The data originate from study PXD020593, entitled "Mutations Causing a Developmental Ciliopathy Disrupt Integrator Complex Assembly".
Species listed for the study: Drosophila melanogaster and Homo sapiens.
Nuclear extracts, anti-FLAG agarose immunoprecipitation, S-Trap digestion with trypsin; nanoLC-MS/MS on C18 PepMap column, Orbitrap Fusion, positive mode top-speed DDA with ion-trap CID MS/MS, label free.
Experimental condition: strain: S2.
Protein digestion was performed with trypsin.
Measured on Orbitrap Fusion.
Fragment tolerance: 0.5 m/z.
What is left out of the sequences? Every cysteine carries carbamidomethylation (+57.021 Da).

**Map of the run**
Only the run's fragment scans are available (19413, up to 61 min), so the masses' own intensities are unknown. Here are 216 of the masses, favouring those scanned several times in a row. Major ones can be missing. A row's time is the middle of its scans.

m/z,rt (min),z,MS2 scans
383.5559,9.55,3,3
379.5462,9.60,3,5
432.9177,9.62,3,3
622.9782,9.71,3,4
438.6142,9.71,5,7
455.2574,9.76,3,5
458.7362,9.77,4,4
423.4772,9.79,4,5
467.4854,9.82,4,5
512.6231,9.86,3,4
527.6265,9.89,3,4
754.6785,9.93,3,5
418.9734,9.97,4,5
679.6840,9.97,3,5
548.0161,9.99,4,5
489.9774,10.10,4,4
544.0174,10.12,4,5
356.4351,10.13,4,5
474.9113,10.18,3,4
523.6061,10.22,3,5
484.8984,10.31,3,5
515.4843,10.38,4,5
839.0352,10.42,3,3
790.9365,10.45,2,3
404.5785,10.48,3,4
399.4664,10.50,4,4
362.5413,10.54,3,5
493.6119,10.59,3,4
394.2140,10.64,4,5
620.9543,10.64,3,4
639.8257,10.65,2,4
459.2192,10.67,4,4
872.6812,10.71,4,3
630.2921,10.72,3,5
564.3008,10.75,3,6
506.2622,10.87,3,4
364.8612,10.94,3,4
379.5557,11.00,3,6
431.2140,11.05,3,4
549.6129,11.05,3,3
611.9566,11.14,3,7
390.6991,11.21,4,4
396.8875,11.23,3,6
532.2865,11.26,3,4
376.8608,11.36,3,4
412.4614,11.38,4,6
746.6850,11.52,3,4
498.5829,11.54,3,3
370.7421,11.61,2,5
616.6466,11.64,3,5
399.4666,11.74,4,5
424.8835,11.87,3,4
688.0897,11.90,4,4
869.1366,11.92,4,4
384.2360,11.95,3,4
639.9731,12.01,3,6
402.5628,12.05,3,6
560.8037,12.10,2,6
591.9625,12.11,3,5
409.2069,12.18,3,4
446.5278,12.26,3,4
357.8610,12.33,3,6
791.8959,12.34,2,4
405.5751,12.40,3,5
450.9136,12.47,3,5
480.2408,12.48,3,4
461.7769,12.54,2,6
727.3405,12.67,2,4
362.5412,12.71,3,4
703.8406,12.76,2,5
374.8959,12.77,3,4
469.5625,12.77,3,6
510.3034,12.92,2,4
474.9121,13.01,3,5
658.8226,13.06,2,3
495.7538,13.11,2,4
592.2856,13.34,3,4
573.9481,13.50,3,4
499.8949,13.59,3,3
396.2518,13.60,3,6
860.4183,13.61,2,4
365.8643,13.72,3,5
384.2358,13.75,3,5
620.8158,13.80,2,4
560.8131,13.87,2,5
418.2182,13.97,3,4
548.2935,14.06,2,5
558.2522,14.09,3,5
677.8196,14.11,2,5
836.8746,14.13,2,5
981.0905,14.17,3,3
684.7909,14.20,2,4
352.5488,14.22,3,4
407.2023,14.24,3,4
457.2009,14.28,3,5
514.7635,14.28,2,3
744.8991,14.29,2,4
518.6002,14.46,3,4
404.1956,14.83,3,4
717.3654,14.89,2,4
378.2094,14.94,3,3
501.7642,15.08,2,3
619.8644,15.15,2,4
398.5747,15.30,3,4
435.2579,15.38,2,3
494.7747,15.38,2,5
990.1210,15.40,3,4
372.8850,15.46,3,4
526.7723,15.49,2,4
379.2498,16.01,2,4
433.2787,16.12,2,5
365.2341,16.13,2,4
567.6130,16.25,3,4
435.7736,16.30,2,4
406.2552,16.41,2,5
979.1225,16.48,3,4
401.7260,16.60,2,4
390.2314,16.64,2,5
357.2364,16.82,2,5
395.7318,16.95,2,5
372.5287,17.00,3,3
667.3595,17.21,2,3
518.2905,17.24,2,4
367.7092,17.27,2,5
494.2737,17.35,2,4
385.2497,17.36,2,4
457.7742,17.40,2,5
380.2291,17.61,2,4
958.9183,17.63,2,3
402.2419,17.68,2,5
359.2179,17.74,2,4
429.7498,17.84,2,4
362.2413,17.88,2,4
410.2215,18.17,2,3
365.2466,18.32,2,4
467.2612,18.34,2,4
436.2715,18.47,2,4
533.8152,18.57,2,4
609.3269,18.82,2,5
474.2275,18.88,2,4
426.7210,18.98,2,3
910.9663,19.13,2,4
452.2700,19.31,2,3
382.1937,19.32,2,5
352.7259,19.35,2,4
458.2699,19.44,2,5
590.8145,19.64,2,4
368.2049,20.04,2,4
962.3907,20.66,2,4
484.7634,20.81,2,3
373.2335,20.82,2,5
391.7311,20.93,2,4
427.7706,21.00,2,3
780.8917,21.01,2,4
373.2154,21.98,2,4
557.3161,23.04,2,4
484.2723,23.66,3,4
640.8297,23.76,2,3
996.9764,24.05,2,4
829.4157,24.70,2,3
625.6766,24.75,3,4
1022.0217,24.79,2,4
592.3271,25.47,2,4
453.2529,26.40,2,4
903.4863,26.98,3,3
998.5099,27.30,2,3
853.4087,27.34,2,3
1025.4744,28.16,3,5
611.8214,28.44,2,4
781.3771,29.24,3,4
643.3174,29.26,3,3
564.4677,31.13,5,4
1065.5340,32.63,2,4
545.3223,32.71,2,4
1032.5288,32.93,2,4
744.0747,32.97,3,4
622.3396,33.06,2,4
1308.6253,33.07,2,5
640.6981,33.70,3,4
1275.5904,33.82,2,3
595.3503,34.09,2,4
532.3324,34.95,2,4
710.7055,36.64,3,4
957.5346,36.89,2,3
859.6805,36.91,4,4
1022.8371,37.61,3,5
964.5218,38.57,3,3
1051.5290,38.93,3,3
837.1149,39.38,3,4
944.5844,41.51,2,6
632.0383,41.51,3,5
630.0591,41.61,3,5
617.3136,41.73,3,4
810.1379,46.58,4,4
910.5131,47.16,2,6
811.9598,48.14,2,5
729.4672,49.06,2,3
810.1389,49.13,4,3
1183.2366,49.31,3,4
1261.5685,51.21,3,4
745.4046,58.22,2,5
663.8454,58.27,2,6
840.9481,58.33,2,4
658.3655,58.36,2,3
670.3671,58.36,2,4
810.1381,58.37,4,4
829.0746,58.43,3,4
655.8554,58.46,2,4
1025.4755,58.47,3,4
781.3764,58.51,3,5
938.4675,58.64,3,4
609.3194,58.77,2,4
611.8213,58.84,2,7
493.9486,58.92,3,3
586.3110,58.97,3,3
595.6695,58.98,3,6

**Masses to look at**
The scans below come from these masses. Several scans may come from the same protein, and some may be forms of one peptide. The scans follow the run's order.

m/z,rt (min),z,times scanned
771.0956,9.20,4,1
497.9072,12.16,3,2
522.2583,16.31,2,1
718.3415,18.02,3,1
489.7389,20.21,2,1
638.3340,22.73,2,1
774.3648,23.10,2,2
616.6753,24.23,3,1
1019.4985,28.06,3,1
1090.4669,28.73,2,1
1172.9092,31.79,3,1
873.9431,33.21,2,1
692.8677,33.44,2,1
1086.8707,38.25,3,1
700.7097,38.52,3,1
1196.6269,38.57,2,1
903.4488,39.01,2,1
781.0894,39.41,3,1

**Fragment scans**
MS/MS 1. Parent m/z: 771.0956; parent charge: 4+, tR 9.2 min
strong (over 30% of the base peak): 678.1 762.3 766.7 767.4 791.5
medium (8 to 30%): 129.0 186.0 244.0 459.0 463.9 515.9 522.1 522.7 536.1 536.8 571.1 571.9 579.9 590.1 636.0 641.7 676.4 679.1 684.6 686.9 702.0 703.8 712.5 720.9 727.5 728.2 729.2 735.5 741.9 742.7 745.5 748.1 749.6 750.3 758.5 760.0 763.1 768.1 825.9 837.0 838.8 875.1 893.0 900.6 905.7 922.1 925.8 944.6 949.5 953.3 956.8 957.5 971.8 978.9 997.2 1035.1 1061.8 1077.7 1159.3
Marked peaks:
y_7 729.2
y_16(2+) 791.5
y_20(2+) 997.2
y_21(2+) 1061.8
b_4 459.0
b_12(2+) 686.9
b_16(2+) 900.6
b_18(3+) 684.6
b_12-H2O(2+) 678.1
y_10 or y_19-H2O(2+) 944.6
parent-H2O(4+) 766.7
Plausible peptides:
1. QSKDEDKEESPVQPTTHNSSAGSN(deam)GHDAK - likely
Protein: EG:100G10.6 protein (Lint-O, O76866), if the peptide is right

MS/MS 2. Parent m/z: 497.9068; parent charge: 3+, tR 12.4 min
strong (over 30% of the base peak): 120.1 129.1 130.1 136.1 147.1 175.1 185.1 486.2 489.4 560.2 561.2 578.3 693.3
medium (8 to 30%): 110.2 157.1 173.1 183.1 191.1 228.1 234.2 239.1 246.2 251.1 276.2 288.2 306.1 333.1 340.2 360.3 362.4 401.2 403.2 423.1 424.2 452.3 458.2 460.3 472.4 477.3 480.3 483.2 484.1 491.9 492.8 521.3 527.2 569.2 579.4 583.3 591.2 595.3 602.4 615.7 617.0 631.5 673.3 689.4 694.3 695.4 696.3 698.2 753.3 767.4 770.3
Marked peaks:
y_1 147.1
y_2 246.2
y_4 521.3
y_5 578.3
y_6 693.3
y_12(2+) 696.3
b_2 239.1
b_3 340.2
b_5 569.2
b_6 698.2
b_9(2+) 486.2
b_12(2+) 673.3
y_1-H2O 129.1
y_2-H2O 228.1
b_10(2+) or y_5-H2O 560.2
imm H 110.2
imm F 120.1
y_5 13C 579.4
y_6 13C 694.3
Plausible peptides:
1. THTTQETDGFQVK - confident
Protein: Brahma-associated protein of 60 kDa (Bap60, Q9VYG2)

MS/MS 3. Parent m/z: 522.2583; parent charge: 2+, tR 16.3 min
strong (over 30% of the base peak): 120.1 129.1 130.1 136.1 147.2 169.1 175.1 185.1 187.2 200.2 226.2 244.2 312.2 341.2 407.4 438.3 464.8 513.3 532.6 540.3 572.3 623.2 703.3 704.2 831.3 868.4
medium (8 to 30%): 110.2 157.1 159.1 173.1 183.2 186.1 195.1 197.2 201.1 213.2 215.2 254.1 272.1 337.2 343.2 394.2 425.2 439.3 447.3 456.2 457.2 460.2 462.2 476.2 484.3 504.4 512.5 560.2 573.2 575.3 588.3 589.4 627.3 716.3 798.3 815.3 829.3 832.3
Marked peaks:
y_1 175.1
y_2 312.2
y_3 425.2
y_4 572.3
y_5 703.3
y_6 831.3
y_7(2+) 464.8
b_2 213.2
b_3 341.2
y_1-H2O 157.1
b_2-H2O 195.1
a_2 185.1
parent-H2O(2+) 513.3
imm H 110.2
imm F 120.1
y_4 13C 573.2
y_5 13C 704.2
y_6 13C 832.3
Plausible peptides:
1. DPQMFIHR - confident
Protein: Brahma-associated protein of 60 kDa (Bap60, Q9VYG2)

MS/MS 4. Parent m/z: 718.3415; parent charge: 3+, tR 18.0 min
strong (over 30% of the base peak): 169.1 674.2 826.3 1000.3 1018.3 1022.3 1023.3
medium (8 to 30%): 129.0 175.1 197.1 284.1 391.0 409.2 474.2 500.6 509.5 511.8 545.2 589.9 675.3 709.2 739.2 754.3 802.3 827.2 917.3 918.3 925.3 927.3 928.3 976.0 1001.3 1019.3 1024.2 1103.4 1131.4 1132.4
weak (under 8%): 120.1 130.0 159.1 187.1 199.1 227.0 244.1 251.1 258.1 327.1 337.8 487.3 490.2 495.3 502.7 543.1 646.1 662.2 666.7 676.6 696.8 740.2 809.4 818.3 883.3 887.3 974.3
Marked peaks:
y_1 175.1
y_7 739.2
y_8 826.3
y_9 925.3
y_10 1022.3
y_10(2+) 511.8
b_2 258.1
b_4 474.2
b_5 545.2
b_6 674.2
b_6(2+) 337.8
b_7 802.3
b_8 917.3
b_9 1018.3
b_9(2+) 509.5
b_10 1131.4
y_10-H2O(2+) 502.7
b_9-H2O 1000.3
a_1 129.0
imm F 120.1
b_6 13C 675.3
y_8 13C 827.2
b_8 13C 918.3
b_9 13C 1019.3
y_10 13C 1023.3
b_10 13C 1132.4
Plausible peptides:
1. RTTDAEQDTIPVSGSTGFDR - confident
Protein: Heterochromatin protein 1 (Su(var)205, P05205)

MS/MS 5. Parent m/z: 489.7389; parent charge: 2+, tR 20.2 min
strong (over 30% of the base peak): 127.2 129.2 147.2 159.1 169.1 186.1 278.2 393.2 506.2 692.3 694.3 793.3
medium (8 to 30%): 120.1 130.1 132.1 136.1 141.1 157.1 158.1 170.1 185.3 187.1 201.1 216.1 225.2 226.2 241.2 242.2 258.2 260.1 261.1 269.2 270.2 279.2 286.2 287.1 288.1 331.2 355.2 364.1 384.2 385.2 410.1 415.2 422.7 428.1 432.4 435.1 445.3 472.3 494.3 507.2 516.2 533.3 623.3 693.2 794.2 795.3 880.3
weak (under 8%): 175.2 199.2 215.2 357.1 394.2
Marked peaks:
y_1 147.2
y_2 278.2
y_3 393.2
y_4 506.2
y_5 692.3
y_6 793.3
b_2 186.1
b_3 287.1
y_1-H2O 129.2
y_2-H2O 260.1
b_2-NH3 169.1
b_3-H2O 269.2
b_3-NH3 270.2
imm W 159.1
y_3 13C 394.2
y_4 13C 507.2
y_5 13C 693.2
y_6 13C 794.2
Plausible peptides:
1. ANTWLDMK - confident
Protein: Gag protein (gag, O96739)

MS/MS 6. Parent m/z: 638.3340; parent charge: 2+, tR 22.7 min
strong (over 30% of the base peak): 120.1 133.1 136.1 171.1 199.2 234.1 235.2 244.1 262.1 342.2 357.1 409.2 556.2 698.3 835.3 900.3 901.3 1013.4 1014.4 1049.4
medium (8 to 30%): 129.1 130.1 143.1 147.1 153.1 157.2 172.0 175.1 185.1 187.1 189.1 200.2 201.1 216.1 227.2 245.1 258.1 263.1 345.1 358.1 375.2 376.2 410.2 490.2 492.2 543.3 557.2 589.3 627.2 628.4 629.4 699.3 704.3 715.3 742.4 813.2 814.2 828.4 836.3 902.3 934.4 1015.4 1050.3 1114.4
Marked peaks:
y_1 147.1
y_3 376.2
y_4 490.2
y_5 589.3
y_6 704.3
y_7 835.3
y_8 934.4
y_9 1049.4
b_2 227.2
b_3 342.2
b_8 900.3
y_1-H2O 129.1
y_2-NH3 258.1
a_2 199.2
y_7 13C 836.3
b_8 13C 901.3
y_9 13C 1050.3
Plausible peptides:
1. LLDVMDVNTQK - confident
Protein: JmjC domain-containing histone demethylation protein 1 (Kdm2, Q9VHH9)

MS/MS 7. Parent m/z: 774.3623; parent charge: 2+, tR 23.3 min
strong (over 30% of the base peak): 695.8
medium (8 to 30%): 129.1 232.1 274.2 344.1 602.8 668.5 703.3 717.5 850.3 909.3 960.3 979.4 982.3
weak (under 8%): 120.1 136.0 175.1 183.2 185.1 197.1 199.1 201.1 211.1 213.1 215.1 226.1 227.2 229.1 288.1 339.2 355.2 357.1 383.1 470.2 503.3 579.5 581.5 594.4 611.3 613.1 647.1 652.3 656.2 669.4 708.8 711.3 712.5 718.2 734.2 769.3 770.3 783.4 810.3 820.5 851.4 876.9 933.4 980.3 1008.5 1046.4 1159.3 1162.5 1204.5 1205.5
Marked peaks:
y_1 175.1
y_2 274.2
y_4 503.3
y_6 703.3
y_7 850.3
y_8 979.4
y_10 1204.5
y_10(2+) 602.8
y_12(2+) 708.8
b_2 229.1
b_3 344.1
b_10 1159.3
b_2-H2O 211.1
a_2 201.1
imm F 120.1
y_7 13C 851.4
y_8 13C 980.3
y_10 13C 1205.5
Plausible peptides:
1. MPDPQEFTVNDVR - confident
Protein: JmjC domain-containing histone demethylation protein 1 (Kdm2, Q9VHH9)

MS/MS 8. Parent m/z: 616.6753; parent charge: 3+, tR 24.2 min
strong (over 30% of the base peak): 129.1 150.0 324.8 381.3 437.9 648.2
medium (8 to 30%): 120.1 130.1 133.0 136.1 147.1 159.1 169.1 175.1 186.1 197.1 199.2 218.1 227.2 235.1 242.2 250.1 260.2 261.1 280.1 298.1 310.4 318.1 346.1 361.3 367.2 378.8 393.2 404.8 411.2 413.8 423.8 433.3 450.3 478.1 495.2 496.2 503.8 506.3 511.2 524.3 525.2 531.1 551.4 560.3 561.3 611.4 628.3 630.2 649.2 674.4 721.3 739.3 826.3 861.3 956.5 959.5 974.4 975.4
Marked peaks:
y_1 147.1
y_2 218.1
y_5 560.3
y_7 861.3
y_8 974.4
b_4 511.2
b_5 648.2
b_5(2+) 324.8
b_6(2+) 381.3
b_7(2+) 437.9
b_5-H2O 630.2
a_1 or y_1-H2O 129.1
imm W 159.1
b_5 13C 649.2
Plausible peptides:
1. RQPEHLILDWTQIAK - confident
Protein: JmjC domain-containing histone demethylation protein 1 (Kdm2, Q9VHH9)

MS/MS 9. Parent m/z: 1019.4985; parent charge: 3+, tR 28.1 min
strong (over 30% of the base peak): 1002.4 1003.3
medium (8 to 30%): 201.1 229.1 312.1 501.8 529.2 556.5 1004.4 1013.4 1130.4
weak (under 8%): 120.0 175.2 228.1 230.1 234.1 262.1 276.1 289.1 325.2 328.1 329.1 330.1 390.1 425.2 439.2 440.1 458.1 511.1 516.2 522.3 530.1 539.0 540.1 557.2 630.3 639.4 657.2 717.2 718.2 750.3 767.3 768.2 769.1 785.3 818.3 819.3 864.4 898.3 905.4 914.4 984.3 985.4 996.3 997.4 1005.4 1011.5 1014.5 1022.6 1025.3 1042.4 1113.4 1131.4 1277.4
Marked peaks:
y_2 289.1
y_4 516.2
y_5 630.3
y_6 717.2
y_7 818.3
y_8 905.4
y_9 1002.4
y_9(2+) 501.8
y_10 1130.4
y_11 1277.4
y_18(2+) 1022.6
b_2 229.1
b_3 330.1
b_4 458.1
b_5 529.2
b_6 657.2
b_7 785.3
b_3-H2O 312.1
b_4-H2O 440.1
b_5-H2O 511.1
b_7-H2O 767.3
b_9-NH3 996.3
a_2 201.1
imm F 120.0
y_6 13C 718.2
y_7 13C 819.3
b_9-NH3 13C 997.4
y_9 13C 1003.3
y_10 13C 1131.4
Plausible peptides:
1. DLTQAQQNNPLNNTLNFQPSTSNNINR - confident
Protein: Gag protein (gag, O96739)

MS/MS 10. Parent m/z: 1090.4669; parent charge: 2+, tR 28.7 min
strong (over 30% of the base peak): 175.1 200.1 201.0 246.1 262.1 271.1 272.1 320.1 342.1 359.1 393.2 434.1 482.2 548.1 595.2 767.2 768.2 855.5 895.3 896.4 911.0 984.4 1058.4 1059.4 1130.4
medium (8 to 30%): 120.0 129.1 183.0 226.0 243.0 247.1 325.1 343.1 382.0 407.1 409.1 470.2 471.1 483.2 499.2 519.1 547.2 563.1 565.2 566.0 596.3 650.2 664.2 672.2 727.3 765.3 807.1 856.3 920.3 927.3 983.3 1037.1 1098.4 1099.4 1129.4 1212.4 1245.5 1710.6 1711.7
Marked peaks:
y_1 175.1
y_2 262.1
y_4 482.2
y_5 595.2
y_7 767.2
y_8 895.3
y_9 1058.4
y_10 1129.4
b_2 246.1
b_3 393.2
b_5 565.2
y_3-H2O 407.1
b_5-H2O 547.2
b_5-NH3 548.1
a_6 650.2
imm F 120.0
y_4 13C 483.2
y_5 13C 596.3
y_7 13C 768.2
Plausible peptides:
1. MNFGDIEEDAYQGDLGYSR - confident
Protein: U4/U6 small nuclear ribonucleoprotein Prp31 (Prp31, Q9VUM1)

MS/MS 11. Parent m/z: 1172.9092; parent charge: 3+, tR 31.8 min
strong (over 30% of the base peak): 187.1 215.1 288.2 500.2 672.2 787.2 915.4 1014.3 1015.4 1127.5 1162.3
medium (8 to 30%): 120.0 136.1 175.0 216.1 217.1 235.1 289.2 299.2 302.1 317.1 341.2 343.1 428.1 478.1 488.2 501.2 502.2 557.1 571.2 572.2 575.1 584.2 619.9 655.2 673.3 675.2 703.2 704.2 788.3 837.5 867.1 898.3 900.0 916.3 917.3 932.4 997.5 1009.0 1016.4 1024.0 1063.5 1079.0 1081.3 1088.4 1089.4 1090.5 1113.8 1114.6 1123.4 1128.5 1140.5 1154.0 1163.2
Marked peaks:
y_1 175.0
y_2 288.2
y_4 500.2
y_5 571.2
y_6 672.2
y_7 787.2
y_8 915.4
y_9 1014.3
y_10 1127.5
y_19(2+) 1113.8
y_20(2+) 1162.3
b_2 215.1
b_3 302.1
b_10 1081.3
b_19(2+) 1088.4
y_8-NH3 898.3
b_5-H2O 488.2
b_7-H2O 703.2
b_7-NH3 704.2
b_9-H2O 932.4
b_19-H2O(2+) 1079.0
a_2 187.1
a_5 478.1
imm F 120.0
imm Y 136.1
y_4 13C 501.2
y_5 13C 572.2
y_6 13C 673.3
y_7 13C 788.3
y_8 13C 916.3
y_10 13C 1128.5
Plausible peptides:
1. TLSGFSQTQMLPHTGYVYYSQIVQDTAPDLR - confident
Protein: U4/U6 small nuclear ribonucleoprotein Prp31 (Prp31, Q9VUM1)

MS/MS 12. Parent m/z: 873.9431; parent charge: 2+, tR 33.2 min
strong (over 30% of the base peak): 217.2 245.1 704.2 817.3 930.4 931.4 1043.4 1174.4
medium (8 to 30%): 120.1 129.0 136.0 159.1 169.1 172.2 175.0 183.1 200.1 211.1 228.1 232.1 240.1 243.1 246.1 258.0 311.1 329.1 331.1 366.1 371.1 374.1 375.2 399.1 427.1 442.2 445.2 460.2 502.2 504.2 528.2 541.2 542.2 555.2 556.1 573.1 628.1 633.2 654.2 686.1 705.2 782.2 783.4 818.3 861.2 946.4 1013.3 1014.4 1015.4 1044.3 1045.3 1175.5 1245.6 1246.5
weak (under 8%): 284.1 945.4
Marked peaks:
y_1 175.0
y_4 504.2
y_5 633.2
y_7 817.3
y_8 930.4
y_10 1174.4
y_11 1245.6
b_2 245.1
b_3 374.1
b_4 502.2
b_5 573.1
y_2-H2O 228.1
b_5-H2O 555.2
a_2 217.2
b_6-H2O or y_6-H2O 686.1
y_6 or b_6 704.2
y_9 or b_9 1043.4
y_7 13C 818.3
y_8 13C 931.4
y_10 13C 1175.5
y_11 13C 1246.5
Plausible peptides:
1. MLEQAMILLAEEEAR - confident
Protein: IP13321p (Dmel\CG15784, Q9W4C1)

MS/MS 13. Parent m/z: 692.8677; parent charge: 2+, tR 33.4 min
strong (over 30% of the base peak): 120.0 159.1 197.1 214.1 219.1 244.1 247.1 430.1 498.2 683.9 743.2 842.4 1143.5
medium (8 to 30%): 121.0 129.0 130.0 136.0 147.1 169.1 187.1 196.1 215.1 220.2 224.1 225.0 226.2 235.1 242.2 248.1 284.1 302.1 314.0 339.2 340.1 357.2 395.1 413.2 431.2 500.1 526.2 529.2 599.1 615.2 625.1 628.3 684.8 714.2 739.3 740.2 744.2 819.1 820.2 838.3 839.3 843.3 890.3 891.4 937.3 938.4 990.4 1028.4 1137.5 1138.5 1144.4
Marked peaks:
y_1 147.1
y_2 244.1
y_3 430.1
y_4 529.2
y_5 628.3
y_6 743.2
y_7 842.4
y_8 1028.4
y_9 1143.5
b_2 242.2
b_3 357.2
y_1-H2O 129.0
y_2-H2O 226.2
y_3-NH3 413.2
b_2-H2O 224.1
b_3-H2O 339.2
b_4-NH3 526.2
b_5-NH3 625.1
b_6-H2O 739.3
b_7-H2O 838.3
b_8-H2O 937.3
a_2 214.1
parent-H2O(2+) 683.9
imm W 159.1
y_3 13C 431.2
y_6 13C 744.2
b_7-H2O 13C 839.3
y_7 13C 843.3
b_8-H2O 13C 938.4
y_9 13C 1144.4
Plausible peptides:
1. QIDWVDVVWPK - confident
Protein: JmjC domain-containing histone demethylation protein 1 (Kdm2, Q9VHH9)

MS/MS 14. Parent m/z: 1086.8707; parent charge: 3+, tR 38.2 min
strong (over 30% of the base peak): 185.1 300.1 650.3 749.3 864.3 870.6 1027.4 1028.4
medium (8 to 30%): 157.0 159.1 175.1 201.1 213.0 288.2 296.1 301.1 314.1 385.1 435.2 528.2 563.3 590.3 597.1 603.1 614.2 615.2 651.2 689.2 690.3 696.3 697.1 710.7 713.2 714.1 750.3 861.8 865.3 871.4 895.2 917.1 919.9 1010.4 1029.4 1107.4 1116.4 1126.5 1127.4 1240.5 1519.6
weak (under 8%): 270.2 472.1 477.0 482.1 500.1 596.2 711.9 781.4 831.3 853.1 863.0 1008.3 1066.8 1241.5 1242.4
Marked peaks:
y_1 175.1
y_2 288.2
y_3 435.2
y_4 563.3
y_5 650.3
y_6 749.3
y_7 864.3
y_8 1027.4
y_9 1126.5
y_10 1240.5
y_14(2+) 870.6
y_15(2+) 919.9
y_21(3+) 853.1
b_2 185.1
b_3 300.1
b_5 528.2
b_8 831.3
b_13(2+) 710.7
b_14 1519.6
b_17(2+) 917.1
b_19(2+) 1066.8
b_20(2+) 1116.4
y_2-H2O 270.2
a_4 385.1
a_5 500.1
a_2 or y_1-H2O 157.0
y_14-NH3(2+) or y_14-H2O(2+) 861.8
y_8-NH3 or b_18(2+) 1010.4
imm W 159.1
y_5 13C 651.2
y_6 13C 750.3
y_7 13C 865.3
y_8 13C 1028.4
y_9 13C 1127.4
y_10 13C 1241.5
Plausible peptides:
1. LADIDSSEPHLELVPDTWNVYDVSQFLR - confident
Protein: Polycomb protein Sfmbt (Sfmbt, Q9VK33)

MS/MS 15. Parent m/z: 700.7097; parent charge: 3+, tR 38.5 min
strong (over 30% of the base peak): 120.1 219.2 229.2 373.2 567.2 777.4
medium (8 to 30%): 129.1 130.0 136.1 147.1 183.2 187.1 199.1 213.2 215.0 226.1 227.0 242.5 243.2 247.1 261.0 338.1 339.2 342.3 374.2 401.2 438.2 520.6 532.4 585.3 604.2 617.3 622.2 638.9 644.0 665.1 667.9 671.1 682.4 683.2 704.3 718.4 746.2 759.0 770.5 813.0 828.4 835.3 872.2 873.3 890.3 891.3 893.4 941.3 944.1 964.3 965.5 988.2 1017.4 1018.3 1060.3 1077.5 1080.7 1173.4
Marked peaks:
y_1 147.1
y_3 373.2
y_3(2+) 187.1
y_5 617.3
y_6 704.3
y_7 835.3
y_8 964.3
y_9 1077.5
b_2 247.1
b_5 585.3
y_1-H2O 129.1
b_2-H2O 229.2
a_2 219.2
imm F 120.1
y_3 13C 374.2
y_8 13C 965.5
Plausible peptides:
1. FVPQLVEPILEMSMIPEK - confident
Protein: Myoblast city, isoform B (mbc, A0A0B4K7Q6)

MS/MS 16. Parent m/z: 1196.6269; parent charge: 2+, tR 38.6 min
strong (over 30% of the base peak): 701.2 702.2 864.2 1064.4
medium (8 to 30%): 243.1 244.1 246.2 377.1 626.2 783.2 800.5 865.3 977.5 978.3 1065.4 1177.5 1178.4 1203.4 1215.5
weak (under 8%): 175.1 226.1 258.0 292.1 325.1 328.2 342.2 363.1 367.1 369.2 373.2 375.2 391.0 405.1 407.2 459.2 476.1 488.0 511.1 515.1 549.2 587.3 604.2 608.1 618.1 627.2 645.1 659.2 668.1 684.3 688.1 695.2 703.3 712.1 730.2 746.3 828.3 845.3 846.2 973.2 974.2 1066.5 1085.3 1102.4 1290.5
Marked peaks:
y_1 175.1
y_2 246.2
y_3 375.2
y_5 604.2
y_6 701.2
y_7 864.2
y_8 977.5
y_9 1064.4
y_10 1177.5
y_11 1290.5
b_3 258.0
b_4 405.1
b_6 618.1
b_7 746.3
b_8 845.3
b_10 1102.4
b_11 1215.5
y_5-NH3 587.3
y_6-NH3 684.3
b_8-NH3 828.3
b_10-NH3 1085.3
a_4 377.1
a_5 476.1
y_6 13C 702.2
y_7 13C 865.3
y_9 13C 1065.4
y_10 13C 1178.4
Plausible peptides:
1. LSGFVNQVEQLLSLYPTQEAR - confident
Protein: Gag protein (gag, O96739)

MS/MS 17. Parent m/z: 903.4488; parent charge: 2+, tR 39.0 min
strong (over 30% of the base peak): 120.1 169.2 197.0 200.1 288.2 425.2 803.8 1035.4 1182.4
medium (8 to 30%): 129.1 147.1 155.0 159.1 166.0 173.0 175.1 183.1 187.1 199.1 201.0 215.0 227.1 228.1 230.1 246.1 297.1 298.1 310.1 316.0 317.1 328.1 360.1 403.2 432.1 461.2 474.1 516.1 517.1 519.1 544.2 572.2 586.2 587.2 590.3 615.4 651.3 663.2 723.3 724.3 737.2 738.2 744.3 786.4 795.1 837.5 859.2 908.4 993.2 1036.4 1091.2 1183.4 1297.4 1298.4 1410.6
Marked peaks:
y_1 175.1
y_2 288.2
y_3 403.2
y_4 516.1
y_5 615.4
y_6 744.3
y_8 1035.4
y_9 1182.4
y_10 1297.4
y_11 1410.6
y_13(2+) 803.8
b_2 200.1
b_3 297.1
b_2-NH3 183.1
imm F 120.1
y_8 13C 1036.4
y_9 13C 1183.4
y_10 13C 1298.4
Plausible peptides:
1. AQPVIDFMCEVLDIR - confident
Protein: Protein argonaute-1 (AGO1, Q32KD4)

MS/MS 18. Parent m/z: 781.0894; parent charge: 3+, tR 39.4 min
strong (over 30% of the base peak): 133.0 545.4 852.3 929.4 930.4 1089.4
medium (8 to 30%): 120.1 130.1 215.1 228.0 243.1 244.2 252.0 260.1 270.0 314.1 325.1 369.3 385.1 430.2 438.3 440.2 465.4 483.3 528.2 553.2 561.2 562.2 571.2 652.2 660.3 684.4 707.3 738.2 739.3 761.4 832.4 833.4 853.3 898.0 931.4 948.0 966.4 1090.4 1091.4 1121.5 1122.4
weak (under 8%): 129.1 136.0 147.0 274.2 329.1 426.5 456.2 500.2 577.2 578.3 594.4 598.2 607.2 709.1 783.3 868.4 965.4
Marked peaks:
y_1 147.0
y_2 260.1
y_4 430.2
y_5 561.2
y_6 660.3
y_7 761.4
y_8 832.4
y_9 929.4
y_9(2+) 465.4
y_10 1089.4
y_10(2+) 545.4
b_2 243.1
b_3 314.1
b_5 528.2
b_7 738.2
b_8 852.3
b_9 965.4
b_9(2+) 483.3
b_13(2+) 707.3
y_1-H2O 129.1
b_6-H2O 607.2
b_11-H2O 1121.5
a_2 215.1
a_4 385.1
a_5 500.2
b_8 13C 853.3
y_9 13C 930.4
Plausible peptides:
1. LEAVDPLNLSSICPATVMAVLK - confident
Protein: Polycomb protein Sfmbt (Sfmbt, Q9VK33)

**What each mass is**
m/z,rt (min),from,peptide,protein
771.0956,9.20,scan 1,QSKDEDKEESPVQPTTHNSSAGSN(deam)GHDAK (uncertain),"Lint-O, if the peptide is right"
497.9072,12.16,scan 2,THTTQETDGFQVK,Bap60
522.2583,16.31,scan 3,DPQMFIHR,Bap60
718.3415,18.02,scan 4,RTTDAEQDTIPVSGSTGFDR,Su(var)205
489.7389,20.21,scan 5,ANTWLDMK,gag
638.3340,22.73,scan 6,LLDVMDVNTQK,Kdm2
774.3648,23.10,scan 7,MPDPQEFTVNDVR,Kdm2
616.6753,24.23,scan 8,RQPEHLILDWTQIAK,Kdm2
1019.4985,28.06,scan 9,DLTQAQQNNPLNNTLNFQPSTSNNINR,gag
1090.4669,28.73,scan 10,MNFGDIEEDAYQGDLGYSR,Prp31
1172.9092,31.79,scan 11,TLSGFSQTQMLPHTGYVYYSQIVQDTAPDLR,Prp31
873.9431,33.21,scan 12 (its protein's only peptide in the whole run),MLEQAMILLAEEEAR,IP13321p (Q9W4C1) (rests on one peptide)
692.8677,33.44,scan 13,QIDWVDVVWPK,Kdm2
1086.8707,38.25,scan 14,LADIDSSEPHLELVPDTWNVYDVSQFLR,Sfmbt
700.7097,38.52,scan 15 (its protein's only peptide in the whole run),FVPQLVEPILEMSMIPEK,mbc (rests on one peptide)
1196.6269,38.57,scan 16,LSGFVNQVEQLLSLYPTQEAR,gag
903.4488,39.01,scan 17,AQPVIDFMCEVLDIR,AGO1
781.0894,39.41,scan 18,LEAVDPLNLSSICPATVMAVLK,Sfmbt

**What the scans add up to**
- Scans 2 and 3: 2 peptides of Brahma-associated protein of 60 kDa (Bap60, Q9VYG2). These scans cover residues 262-274 and 447-454 of its 515 residues.
- Scans 5, 9 and 16: 3 peptides of Gag protein (gag, O96739). These scans cover residues 38-58, 84-91 and 282-308 of its 347 residues.
- Scans 6, 7, 8 and 13: 4 peptides of JmjC domain-containing histone demethylation protein 1 (Kdm2, Q9VHH9). These scans cover residues 121-133, 141-151, 197-207 and 1123-1137 of its 1345 residues.
- Scans 10 and 11: 2 peptides of U4/U6 small nuclear ribonucleoprotein Prp31 (Prp31, Q9VUM1). These scans cover residues 266-296 and 386-404 of its 501 residues.
- Scans 14 and 18: 2 peptides of Polycomb protein Sfmbt (Sfmbt, Q9VK33). These scans cover residues 804-825 and 1123-1150 of its 1220 residues.